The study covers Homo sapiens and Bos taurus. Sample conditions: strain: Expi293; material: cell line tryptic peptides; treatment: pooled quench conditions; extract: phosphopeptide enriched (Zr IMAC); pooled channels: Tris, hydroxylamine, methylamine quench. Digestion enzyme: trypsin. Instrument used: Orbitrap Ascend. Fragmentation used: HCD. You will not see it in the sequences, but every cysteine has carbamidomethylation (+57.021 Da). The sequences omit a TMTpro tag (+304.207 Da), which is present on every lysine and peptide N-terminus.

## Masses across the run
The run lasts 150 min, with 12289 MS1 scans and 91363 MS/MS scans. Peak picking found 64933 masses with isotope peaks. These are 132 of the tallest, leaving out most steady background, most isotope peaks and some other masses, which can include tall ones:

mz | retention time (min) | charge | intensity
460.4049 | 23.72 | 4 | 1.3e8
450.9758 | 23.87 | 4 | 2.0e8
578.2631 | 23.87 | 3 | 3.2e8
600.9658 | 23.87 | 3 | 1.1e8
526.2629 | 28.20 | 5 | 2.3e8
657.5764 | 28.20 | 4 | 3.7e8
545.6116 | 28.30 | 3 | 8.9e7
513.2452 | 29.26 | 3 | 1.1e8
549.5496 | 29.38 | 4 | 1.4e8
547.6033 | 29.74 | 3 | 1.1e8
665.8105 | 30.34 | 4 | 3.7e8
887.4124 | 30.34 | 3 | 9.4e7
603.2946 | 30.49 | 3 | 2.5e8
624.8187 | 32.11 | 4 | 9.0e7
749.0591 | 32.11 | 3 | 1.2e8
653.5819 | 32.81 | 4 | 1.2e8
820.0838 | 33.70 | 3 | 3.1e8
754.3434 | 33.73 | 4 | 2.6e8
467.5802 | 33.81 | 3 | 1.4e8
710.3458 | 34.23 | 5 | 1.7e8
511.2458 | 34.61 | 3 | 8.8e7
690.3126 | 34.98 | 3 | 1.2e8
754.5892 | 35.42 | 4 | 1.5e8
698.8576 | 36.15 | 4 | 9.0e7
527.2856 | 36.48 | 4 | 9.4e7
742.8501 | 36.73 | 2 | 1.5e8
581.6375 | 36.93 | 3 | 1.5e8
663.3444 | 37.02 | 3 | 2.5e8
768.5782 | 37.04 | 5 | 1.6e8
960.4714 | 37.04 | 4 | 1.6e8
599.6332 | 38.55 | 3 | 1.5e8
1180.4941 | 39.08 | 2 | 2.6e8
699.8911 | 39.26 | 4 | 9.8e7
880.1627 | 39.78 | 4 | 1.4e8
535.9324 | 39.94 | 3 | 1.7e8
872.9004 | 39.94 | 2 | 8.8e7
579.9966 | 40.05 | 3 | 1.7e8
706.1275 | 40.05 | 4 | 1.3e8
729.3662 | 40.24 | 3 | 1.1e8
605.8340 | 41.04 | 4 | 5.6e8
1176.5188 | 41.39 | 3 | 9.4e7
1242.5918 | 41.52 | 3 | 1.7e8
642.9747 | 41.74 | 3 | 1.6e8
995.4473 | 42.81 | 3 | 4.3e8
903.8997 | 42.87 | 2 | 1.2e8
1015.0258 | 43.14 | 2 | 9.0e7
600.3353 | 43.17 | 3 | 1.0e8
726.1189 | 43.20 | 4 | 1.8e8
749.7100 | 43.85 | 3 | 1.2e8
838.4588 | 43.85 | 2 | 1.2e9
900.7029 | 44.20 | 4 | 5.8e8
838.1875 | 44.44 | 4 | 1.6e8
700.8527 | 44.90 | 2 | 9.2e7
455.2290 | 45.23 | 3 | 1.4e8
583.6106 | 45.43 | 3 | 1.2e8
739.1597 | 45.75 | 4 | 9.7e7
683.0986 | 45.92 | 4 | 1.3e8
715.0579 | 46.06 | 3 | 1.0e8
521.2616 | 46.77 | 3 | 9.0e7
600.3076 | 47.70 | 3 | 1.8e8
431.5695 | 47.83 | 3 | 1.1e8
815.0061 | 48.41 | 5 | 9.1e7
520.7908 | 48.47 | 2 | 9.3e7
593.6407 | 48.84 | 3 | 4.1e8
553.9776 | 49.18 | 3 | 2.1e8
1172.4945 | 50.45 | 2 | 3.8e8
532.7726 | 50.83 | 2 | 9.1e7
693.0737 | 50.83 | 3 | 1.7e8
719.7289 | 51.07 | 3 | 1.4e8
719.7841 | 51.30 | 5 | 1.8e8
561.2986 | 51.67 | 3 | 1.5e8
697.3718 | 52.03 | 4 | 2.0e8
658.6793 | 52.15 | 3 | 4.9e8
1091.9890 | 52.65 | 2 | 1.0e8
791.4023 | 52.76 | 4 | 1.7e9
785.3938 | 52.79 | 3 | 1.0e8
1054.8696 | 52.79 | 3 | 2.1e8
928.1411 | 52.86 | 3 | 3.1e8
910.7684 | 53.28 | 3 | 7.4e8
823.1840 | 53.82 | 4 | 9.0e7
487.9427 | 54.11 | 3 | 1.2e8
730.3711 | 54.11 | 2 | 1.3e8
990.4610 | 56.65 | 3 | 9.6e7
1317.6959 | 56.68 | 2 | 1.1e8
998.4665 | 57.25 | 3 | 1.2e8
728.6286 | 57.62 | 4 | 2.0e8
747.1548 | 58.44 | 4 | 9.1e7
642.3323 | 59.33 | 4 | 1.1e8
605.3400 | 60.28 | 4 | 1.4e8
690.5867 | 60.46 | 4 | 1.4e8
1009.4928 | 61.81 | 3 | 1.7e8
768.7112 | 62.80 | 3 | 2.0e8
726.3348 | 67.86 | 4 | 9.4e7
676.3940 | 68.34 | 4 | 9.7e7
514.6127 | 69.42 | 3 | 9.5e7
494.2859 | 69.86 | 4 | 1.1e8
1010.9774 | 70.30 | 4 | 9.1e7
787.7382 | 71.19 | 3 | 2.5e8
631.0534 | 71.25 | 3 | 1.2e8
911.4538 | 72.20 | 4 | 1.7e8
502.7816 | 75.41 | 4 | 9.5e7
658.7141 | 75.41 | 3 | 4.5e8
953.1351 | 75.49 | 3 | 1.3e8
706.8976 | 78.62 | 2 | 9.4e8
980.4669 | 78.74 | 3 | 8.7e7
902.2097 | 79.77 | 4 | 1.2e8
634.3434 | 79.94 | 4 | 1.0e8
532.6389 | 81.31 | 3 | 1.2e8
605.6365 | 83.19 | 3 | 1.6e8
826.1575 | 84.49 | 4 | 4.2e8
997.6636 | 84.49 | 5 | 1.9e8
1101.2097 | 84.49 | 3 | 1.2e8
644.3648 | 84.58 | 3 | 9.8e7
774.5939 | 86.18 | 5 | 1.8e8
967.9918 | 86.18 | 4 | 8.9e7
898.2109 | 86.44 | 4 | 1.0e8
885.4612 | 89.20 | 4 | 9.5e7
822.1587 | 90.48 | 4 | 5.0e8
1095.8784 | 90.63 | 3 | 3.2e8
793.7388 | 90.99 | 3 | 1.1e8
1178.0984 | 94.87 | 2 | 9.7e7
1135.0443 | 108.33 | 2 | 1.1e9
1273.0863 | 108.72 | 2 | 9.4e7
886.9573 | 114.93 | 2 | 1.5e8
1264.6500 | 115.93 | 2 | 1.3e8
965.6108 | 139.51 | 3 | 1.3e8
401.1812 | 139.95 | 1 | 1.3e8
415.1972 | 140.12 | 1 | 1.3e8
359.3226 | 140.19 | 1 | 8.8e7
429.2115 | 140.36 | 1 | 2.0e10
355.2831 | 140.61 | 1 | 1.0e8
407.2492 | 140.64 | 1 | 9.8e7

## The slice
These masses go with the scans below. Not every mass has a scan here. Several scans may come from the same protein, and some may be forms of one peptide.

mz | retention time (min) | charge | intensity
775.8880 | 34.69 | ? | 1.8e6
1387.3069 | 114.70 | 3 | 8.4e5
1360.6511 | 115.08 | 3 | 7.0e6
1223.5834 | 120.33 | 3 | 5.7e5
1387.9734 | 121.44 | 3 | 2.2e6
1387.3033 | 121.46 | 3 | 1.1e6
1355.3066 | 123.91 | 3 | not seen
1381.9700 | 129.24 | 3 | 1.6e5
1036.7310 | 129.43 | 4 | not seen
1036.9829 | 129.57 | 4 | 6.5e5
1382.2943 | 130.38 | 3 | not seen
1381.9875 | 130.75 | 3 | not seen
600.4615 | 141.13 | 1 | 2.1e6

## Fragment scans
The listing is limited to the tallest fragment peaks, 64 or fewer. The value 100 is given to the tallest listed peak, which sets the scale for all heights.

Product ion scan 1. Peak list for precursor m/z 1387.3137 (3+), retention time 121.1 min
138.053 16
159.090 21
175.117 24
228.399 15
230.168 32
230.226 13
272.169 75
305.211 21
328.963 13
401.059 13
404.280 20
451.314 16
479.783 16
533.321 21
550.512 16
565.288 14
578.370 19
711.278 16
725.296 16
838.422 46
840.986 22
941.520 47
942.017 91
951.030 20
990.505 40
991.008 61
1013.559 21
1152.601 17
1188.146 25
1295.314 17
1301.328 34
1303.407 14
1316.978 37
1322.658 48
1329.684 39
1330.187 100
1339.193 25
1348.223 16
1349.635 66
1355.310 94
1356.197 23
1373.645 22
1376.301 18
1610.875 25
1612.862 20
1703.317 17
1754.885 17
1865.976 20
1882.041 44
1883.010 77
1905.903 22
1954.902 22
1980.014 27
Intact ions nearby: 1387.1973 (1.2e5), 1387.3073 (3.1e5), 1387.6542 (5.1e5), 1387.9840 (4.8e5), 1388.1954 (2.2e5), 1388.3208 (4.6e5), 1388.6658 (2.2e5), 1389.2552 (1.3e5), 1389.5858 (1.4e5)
Interpreted peaks: 175.12 y1 | 272.17 y2 | 1754.89 y12 | 1980.01 y14 | 990.51 y14 2+ | 404.28 b1 | 533.32 b2 | 838.42 b5 | 479.78 y6-H3PO4 2+ | 1152.60 y7-NH3 | 1882.04 y14-H3PO4 | 941.52 y14-H3PO4 2+ | 159.09 immonium W | 305.21 cleaved tag | 942.02 y14-H3PO4 2+ isotope | 991.01 y14 2+ isotope
Rank 1: VEM(+15.99)GTS(+79.97)SQNDVDMSWIPQETLNQINKAS(+79.97)PR
Confidence: 45%
Other candidates: VEM(+15.99)GTSS(+79.97)QNDVDMSWIPQETLNQINKAS(+79.97)PR (40%)
The site of the modification is ambiguous.
Source protein: Translocon-associated protein subunit alpha (SSR1, P43307)

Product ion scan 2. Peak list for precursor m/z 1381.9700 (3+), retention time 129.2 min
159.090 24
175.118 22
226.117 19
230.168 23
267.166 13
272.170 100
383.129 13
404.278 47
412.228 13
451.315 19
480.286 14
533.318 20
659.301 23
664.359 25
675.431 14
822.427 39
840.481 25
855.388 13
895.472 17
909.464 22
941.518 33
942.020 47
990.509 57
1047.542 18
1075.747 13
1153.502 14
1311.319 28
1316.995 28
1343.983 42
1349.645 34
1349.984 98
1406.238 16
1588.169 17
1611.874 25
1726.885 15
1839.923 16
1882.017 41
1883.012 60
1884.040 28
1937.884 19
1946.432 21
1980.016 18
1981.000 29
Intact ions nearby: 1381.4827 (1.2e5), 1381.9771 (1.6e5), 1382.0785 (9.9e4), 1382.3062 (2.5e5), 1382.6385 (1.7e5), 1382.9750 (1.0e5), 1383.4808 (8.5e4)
Interpreted peaks: 175.12 y1 | 272.17 y2 | 1980.02 y14 | 990.51 y14 2+ | 404.28 b1 | 533.32 b2 | 664.36 b3 | 822.43 b5 | 909.46 b6 | 412.23 y4-H3PO4 | 1882.02 y14-H3PO4 | 941.52 y14-H3PO4 2+ | 159.09 immonium W | 942.02 y14-H3PO4 2+ isotope | 1883.01 y14-H3PO4 isotope
Rank 1: VEMGTSS(+79.97)QNDVDMSWIPQETLNQINKAS(+79.97)PR
Confidence: 60%
Other candidates: VEMGTSSQNDVDMS(+79.97)WIPQETLNQINKAS(+79.97)PR (25%); VEMGTS(+79.97)SQNDVDMSWIPQETLNQINKAS(+79.97)PR (5%)
The site of the modification is ambiguous.
Source protein: Translocon-associated protein subunit alpha (SSR1, P43307)

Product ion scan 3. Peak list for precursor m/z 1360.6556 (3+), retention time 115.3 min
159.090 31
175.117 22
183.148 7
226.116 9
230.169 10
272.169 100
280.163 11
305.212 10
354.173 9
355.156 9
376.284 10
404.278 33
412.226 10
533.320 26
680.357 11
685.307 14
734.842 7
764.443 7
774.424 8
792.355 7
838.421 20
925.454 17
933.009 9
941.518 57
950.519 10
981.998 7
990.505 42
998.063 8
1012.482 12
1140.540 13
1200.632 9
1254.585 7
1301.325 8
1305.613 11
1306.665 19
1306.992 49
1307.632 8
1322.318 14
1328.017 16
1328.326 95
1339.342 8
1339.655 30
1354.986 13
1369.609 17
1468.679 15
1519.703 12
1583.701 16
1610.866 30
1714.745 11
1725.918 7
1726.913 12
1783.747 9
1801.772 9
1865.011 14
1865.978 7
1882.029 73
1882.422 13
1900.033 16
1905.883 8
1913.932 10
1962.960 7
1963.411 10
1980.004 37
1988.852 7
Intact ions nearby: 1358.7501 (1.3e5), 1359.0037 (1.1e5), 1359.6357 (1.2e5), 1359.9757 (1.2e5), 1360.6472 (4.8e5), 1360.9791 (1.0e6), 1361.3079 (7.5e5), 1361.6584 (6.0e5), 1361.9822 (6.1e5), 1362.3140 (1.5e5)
Interpreted peaks: 175.12 y1 | 272.17 y2 | 1980.00 y14 | 990.51 y14 2+ | 404.28 b1 | 533.32 b2 | 680.36 b3 | 838.42 b5 | 925.45 b6 | 1012.48 b7 | 1140.54 b8 | 1254.59 b9 | 1369.61 b10 | 1468.68 b11 | 1583.70 b12 | 1714.75 b13 | 1801.77 b14 | 412.23 y4-H3PO4 | 764.44 y11-H3PO4 2+ | 1882.03 y14-H3PO4 | 1962.96 y14-NH3 | 941.52 y14-H3PO4 2+ | 982.00 y14-NH3 2+ | 998.06 y15-H3PO4 2+ | 774.42 b5-CH4SO | 1305.61 b10-CH4SO | 1519.70 b12-CH4SO | 1783.75 b14-H2O | 376.28 a1 | 226.12 internal PQ | 355.16 internal PQE | 159.09 immonium W | 305.21 cleaved tag
Rank 1: VEM(+15.99)GTSSQNDVDMSWIPQETLNQINKAS(+79.97)PR
Confidence: 98%
Source protein: Translocon-associated protein subunit alpha (SSR1, P43307)

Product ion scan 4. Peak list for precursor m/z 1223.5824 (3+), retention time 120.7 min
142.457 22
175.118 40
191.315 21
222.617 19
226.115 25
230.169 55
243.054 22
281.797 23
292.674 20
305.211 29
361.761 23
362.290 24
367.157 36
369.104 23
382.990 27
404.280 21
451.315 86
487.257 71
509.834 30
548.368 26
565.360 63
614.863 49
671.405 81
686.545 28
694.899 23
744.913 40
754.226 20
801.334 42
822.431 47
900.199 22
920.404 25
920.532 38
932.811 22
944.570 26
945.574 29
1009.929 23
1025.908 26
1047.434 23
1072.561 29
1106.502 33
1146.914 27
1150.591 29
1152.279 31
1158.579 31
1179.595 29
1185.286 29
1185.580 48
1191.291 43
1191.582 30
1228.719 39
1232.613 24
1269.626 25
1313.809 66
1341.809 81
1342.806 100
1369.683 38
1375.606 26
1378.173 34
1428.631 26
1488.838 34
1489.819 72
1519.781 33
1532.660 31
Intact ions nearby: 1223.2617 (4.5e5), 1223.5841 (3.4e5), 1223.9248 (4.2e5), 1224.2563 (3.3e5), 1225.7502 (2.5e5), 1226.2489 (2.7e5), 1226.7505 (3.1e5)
Interpreted peaks: 451.32 y1 | 565.36 y2 | 920.53 y5 | 1488.84 y10 | 744.91 y10 2+ | 404.28 b1 | 822.43 b5 | 1532.66 b11 | 305.21 cleaved tag
Rank 1: VEMGTS(+79.97)SQNDVDM(+15.99)SWIPQETLNQINK
Confidence: 45%
Other candidates: VEMGTSS(+79.97)QNDVDM(+15.99)SWIPQETLNQINK (35%); VEMGTSSQNDVDM(+15.99)S(+79.97)WIPQETLNQINK (5%)
The site of the modification is ambiguous.
Source protein: Translocon-associated protein subunit alpha (SSR1, P43307)

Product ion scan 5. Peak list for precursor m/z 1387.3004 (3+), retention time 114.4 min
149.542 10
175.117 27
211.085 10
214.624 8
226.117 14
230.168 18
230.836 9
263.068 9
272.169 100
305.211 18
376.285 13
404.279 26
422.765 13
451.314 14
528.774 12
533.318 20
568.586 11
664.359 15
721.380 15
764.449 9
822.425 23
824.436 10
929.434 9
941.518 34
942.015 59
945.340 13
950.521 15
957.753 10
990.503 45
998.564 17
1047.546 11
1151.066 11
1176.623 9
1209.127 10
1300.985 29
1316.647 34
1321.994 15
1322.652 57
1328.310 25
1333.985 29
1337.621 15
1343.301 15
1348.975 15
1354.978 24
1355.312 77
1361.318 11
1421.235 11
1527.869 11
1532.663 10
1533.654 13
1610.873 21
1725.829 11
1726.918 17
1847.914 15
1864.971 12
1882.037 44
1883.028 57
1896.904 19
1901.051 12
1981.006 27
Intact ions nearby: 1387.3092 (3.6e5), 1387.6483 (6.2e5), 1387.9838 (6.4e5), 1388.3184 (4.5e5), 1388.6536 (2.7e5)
Interpreted peaks: 175.12 y1 | 272.17 y2 | 528.77 y6 2+ | 990.50 y14 2+ | 404.28 b1 | 533.32 b2 | 664.36 b3 | 721.38 b4 | 822.43 b5 | 422.77 y5-H3PO4 2+ | 1527.87 y11-H3PO4 | 764.45 y11-H3PO4 2+ | 1882.04 y14-H3PO4 | 941.52 y14-H3PO4 2+ | 376.29 a1 | 305.21 cleaved tag | 942.02 y14-H3PO4 2+ isotope | 1883.03 y14-H3PO4 isotope
Rank 1: VEMGTS(+79.97)SQNDVDM(+15.99)SWIPQETLNQINKAS(+79.97)PR
Confidence: 45%
Other candidates: VEMGTSS(+79.97)QNDVDM(+15.99)SWIPQETLNQINKAS(+79.97)PR (35%)
The site of the modification is ambiguous.
Source protein: Translocon-associated protein subunit alpha (SSR1, P43307), if the peptide is right

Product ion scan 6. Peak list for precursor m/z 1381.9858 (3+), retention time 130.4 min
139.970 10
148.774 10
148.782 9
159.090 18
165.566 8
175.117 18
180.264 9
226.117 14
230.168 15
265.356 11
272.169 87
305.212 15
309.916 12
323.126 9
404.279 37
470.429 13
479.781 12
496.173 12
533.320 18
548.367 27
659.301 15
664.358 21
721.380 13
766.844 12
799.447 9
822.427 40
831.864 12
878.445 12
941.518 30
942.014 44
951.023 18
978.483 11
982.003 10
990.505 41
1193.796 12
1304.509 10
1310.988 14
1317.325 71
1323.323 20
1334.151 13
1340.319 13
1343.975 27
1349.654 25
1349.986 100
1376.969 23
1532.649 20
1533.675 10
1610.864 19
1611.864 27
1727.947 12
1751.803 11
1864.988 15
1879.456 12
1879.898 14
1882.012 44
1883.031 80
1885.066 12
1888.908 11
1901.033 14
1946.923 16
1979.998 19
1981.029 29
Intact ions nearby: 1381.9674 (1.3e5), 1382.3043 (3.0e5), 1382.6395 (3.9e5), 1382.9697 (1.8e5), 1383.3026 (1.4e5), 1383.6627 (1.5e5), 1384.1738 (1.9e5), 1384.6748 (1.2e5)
Interpreted peaks: 175.12 y1 | 272.17 y2 | 1980.00 y14 | 990.51 y14 2+ | 404.28 b1 | 533.32 b2 | 664.36 b3 | 721.38 b4 | 822.43 b5 | 1532.65 b11 | 1882.01 y14-H3PO4 | 941.52 y14-H3PO4 2+ | 978.48 b7-H3PO4 | 159.09 immonium W | 305.21 cleaved tag | 942.01 y14-H3PO4 2+ isotope | 1883.03 y14-H3PO4 isotope
Rank 1: VEMGTSS(+79.97)QNDVDMSWIPQETLNQINKAS(+79.97)PR
Confidence: 40%
Other candidates: VEMGTS(+79.97)SQNDVDMSWIPQETLNQINKAS(+79.97)PR (40%); VEMGTSSQNDVDMS(+79.97)WIPQETLNQINKAS(+79.97)PR (5%)
The site of the modification is ambiguous.
Source protein: Translocon-associated protein subunit alpha (SSR1, P43307)

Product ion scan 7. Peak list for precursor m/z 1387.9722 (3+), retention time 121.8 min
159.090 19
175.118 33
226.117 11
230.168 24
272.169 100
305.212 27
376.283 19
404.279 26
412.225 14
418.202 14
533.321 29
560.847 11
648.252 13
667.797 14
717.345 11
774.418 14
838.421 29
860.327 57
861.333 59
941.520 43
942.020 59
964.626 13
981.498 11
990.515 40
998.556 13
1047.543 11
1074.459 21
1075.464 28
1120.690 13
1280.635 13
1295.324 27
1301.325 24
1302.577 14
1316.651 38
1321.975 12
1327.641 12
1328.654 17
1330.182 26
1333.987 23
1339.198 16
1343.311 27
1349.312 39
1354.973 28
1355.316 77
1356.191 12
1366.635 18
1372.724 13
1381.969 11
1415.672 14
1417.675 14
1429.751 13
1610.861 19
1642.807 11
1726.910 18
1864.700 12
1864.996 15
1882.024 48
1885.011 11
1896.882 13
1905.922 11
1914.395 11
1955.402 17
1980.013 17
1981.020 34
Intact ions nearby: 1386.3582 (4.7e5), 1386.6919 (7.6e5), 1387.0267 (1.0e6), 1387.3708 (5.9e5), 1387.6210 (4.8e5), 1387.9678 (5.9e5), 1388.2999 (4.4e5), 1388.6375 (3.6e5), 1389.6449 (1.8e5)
Interpreted peaks: 175.12 y1 | 272.17 y2 | 1980.01 y14 | 990.52 y14 2+ | 404.28 b1 | 533.32 b2 | 838.42 b5 | 412.23 y4-H3PO4 | 1882.02 y14-H3PO4 | 941.52 y14-H3PO4 2+ | 981.50 y14-H2O 2+ | 1864.70 b14-NH3 | 376.28 a1 | 159.09 immonium W | 305.21 cleaved tag | 942.02 y14-H3PO4 2+ isotope | 1981.02 y14 isotope
Rank 1: VEM(+15.99)GTS(+79.97)SQNDVDMSWIPQETLNQINKAS(+79.97)PR isolated at M+2
Confidence: 55%
Other candidates: VEM(+15.99)GTSS(+79.97)QNDVDMSWIPQETLNQINKAS(+79.97)PR isolated at M+2 (30%)
The site of the modification is ambiguous.
Source protein: Translocon-associated protein subunit alpha (SSR1, P43307)

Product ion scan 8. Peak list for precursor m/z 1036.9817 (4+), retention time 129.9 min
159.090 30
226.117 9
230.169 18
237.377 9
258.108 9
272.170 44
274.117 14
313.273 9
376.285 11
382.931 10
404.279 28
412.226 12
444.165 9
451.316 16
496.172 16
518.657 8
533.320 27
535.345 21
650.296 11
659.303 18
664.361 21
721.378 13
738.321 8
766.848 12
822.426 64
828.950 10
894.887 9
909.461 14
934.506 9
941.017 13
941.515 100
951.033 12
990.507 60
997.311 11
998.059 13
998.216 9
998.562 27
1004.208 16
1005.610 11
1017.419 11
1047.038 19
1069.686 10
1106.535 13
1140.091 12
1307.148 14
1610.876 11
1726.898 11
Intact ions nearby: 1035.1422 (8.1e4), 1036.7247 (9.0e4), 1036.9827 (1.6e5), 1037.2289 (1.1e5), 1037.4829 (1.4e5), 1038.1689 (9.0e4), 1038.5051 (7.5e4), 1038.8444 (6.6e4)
Interpreted peaks: 272.17 y2 | 990.51 y14 2+ | 1047.04 y15 2+ | 1140.09 y16 2+ | 404.28 b1 | 533.32 b2 | 664.36 b3 | 721.38 b4 | 822.43 b5 | 909.46 b6 | 412.23 y4-H3PO4 | 941.52 y14-H3PO4 2+ | 998.06 y15-H3PO4 2+ | 1106.54 b8-H3PO4 | 376.29 a1 | 226.12 internal PQ | 258.11 internal QE | 274.12 internal SW | 444.17 internal NDVD | 159.09 immonium W | 998.56 y15-H3PO4 2+ isotope
Rank 1: VEMGTSS(+79.97)QNDVDMSWIPQETLNQINKAS(+79.97)PR isolated at M+1
Confidence: 50%
Other candidates: VEMGTSSQNDVDMS(+79.97)WIPQETLNQINKAS(+79.97)PR isolated at M+1 (35%)
The site of the modification is ambiguous.
Source protein: Translocon-associated protein subunit alpha (SSR1, P43307)

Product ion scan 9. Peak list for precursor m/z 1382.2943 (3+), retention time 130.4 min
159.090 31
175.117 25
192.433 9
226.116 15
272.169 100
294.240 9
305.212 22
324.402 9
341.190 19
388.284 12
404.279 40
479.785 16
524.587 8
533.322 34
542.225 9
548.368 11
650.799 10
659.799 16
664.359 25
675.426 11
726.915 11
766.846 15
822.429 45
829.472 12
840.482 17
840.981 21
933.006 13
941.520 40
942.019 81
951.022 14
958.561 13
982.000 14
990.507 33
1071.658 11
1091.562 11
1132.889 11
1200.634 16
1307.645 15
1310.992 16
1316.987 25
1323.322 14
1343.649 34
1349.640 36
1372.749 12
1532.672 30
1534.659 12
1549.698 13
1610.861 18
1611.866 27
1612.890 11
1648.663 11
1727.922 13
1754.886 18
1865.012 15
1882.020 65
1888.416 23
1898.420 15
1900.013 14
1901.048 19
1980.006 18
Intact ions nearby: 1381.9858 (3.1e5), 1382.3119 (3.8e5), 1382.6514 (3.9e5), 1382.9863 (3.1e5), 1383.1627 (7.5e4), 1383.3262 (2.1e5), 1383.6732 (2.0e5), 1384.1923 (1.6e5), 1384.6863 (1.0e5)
Interpreted peaks: 175.12 y1 | 272.17 y2 | 1754.89 y12 | 1980.01 y14 | 990.51 y14 2+ | 404.28 b1 | 533.32 b2 | 664.36 b3 | 822.43 b5 | 341.19 y3-H3PO4 | 958.56 y6-H3PO4 | 479.79 y6-H3PO4 2+ | 1071.66 y7-H3PO4 | 1882.02 y14-H3PO4 | 941.52 y14-H3PO4 2+ | 982.00 y14-NH3 2+ | 1549.70 b12-H3PO4 | 226.12 internal PQ | 159.09 immonium W | 305.21 cleaved tag | 942.02 y14-H3PO4 2+ isotope
Rank 1: VEMGTS(+79.97)SQNDVDMSWIPQETLNQINKAS(+79.97)PR isolated at M+1
Confidence: 50%
Other candidates: VEMGTSS(+79.97)QNDVDMSWIPQETLNQINKAS(+79.97)PR isolated at M+1 (40%)
The site of the modification is ambiguous.
Source protein: Translocon-associated protein subunit alpha (SSR1, P43307)

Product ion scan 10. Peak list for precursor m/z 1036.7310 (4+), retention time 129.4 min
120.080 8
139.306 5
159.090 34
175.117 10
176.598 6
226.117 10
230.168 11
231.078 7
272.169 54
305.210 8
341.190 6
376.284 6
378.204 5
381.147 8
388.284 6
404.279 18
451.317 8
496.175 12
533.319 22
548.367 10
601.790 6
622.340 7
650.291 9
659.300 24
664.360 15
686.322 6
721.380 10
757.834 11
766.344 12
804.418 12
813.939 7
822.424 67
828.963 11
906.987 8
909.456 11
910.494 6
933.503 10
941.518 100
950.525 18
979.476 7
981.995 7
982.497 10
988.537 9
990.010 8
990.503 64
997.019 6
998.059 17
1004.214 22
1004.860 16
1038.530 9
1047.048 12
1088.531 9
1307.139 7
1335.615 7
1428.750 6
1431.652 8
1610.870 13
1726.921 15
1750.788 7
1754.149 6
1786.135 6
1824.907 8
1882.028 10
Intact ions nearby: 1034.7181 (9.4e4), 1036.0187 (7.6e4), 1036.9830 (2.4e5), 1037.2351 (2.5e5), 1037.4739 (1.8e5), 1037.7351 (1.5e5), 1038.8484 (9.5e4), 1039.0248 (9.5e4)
Relative to scan 3, the neutral mass is about 63.95 Da heavier. Recurring here: scan 3's b1, b2, y1, y2 and y14 2+.
Interpreted peaks: 175.12 y1 | 272.17 y2 | 990.50 y14 2+ | 1047.05 y15 2+ | 404.28 b1 | 533.32 b2 | 664.36 b3 | 721.38 b4 | 822.42 b5 | 909.46 b6 | 341.19 y3-H3PO4 | 1038.53 y6-H2O | 828.96 y12-H3PO4 2+ | 1882.03 y14-H3PO4 | 941.52 y14-H3PO4 2+ | 982.00 y14-NH3 2+ | 998.06 y15-H3PO4 2+ | 804.42 b5-H2O | 1335.62 b10-H3PO4 | 376.28 a1 | 226.12 internal PQ | 159.09 immonium W | 305.21 cleaved tag | 982.50 y14-NH3 2+ isotope
Rank 1: VEMGTSS(+79.97)QNDVDMSWIPQETLNQINKAS(+79.97)PR
Confidence: 75%
Other candidates: VEMGTSSQNDVDMS(+79.97)WIPQETLNQINKAS(+79.97)PR (10%)
The site of the modification is ambiguous.
Source protein: Translocon-associated protein subunit alpha (SSR1, P43307)

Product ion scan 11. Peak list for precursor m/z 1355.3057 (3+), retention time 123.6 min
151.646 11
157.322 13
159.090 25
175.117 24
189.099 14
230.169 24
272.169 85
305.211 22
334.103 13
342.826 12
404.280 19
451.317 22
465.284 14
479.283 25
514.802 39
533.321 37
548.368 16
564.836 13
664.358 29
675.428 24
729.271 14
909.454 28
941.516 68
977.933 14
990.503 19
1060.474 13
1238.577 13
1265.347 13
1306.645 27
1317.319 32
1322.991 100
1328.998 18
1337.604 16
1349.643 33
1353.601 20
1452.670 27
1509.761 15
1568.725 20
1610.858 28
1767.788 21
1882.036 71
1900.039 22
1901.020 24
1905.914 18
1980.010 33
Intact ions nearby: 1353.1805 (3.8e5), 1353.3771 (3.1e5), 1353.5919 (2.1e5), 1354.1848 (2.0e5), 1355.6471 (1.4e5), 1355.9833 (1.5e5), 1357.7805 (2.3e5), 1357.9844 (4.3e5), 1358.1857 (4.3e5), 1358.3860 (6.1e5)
Relative to scan 3, the neutral mass is about 16.05 Da lighter. Shared peaks include scan 3's b1, b2, y1, y2, y14 and y14 2+.
Interpreted peaks: 175.12 y1 | 272.17 y2 | 1980.01 y14 | 990.50 y14 2+ | 1306.65 y19 2+ | 404.28 b1 | 533.32 b2 | 664.36 b3 | 909.45 b6 | 1238.58 b9 | 1353.60 b10 | 1452.67 b11 | 1882.04 y14-H3PO4 | 941.52 y14-H3PO4 2+ | 1767.79 b14-H2O | 1349.64 precursor-NH3 3+ | 334.10 internal DMS | 159.09 immonium W | 305.21 cleaved tag
Rank 1: VEMGTSSQNDVDMSWIPQETLNQINKAS(+79.97)PR
Confidence: 85%
Source protein: Translocon-associated protein subunit alpha (SSR1, P43307)

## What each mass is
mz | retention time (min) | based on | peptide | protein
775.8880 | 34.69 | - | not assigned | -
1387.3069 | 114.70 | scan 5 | VEMGTS(+79.97)SQNDVDM(+15.99)SWIPQETLNQINKAS(+79.97)PR (only a guess) | SSR1, if the peptide is right
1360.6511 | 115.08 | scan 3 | VEM(+15.99)GTSSQNDVDMSWIPQETLNQINKAS(+79.97)PR | SSR1
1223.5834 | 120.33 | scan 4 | VEMGTS(+79.97)SQNDVDM(+15.99)SWIPQETLNQINK (site uncertain) | SSR1
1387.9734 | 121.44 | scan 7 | VEM(+15.99)GTS(+79.97)SQNDVDMSWIPQETLNQINKAS(+79.97)PR isolated at M+2 (site uncertain) | SSR1
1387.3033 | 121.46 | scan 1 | VEM(+15.99)GTS(+79.97)SQNDVDMSWIPQETLNQINKAS(+79.97)PR (site uncertain) | SSR1
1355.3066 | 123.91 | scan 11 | VEMGTSSQNDVDMSWIPQETLNQINKAS(+79.97)PR | SSR1
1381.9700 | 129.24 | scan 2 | VEMGTSS(+79.97)QNDVDMSWIPQETLNQINKAS(+79.97)PR (site uncertain) | SSR1
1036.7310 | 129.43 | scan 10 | VEMGTSS(+79.97)QNDVDMSWIPQETLNQINKAS(+79.97)PR (site uncertain) | SSR1
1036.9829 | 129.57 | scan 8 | VEMGTSS(+79.97)QNDVDMSWIPQETLNQINKAS(+79.97)PR isolated at M+1 (site uncertain) | SSR1
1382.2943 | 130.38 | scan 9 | VEMGTS(+79.97)SQNDVDMSWIPQETLNQINKAS(+79.97)PR isolated at M+1 (site uncertain) | SSR1
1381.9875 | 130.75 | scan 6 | VEMGTSS(+79.97)QNDVDMSWIPQETLNQINKAS(+79.97)PR (site uncertain) | SSR1
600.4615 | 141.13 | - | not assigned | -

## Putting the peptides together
- Scans 1, 2, 3, 4, 6, 7, 8, 9, 10 and 11: 2 peptides of Translocon-associated protein subunit alpha (SSR1, P43307). These scans cover residues 241-270 of its 286 residues. Scan 5 may belong here too.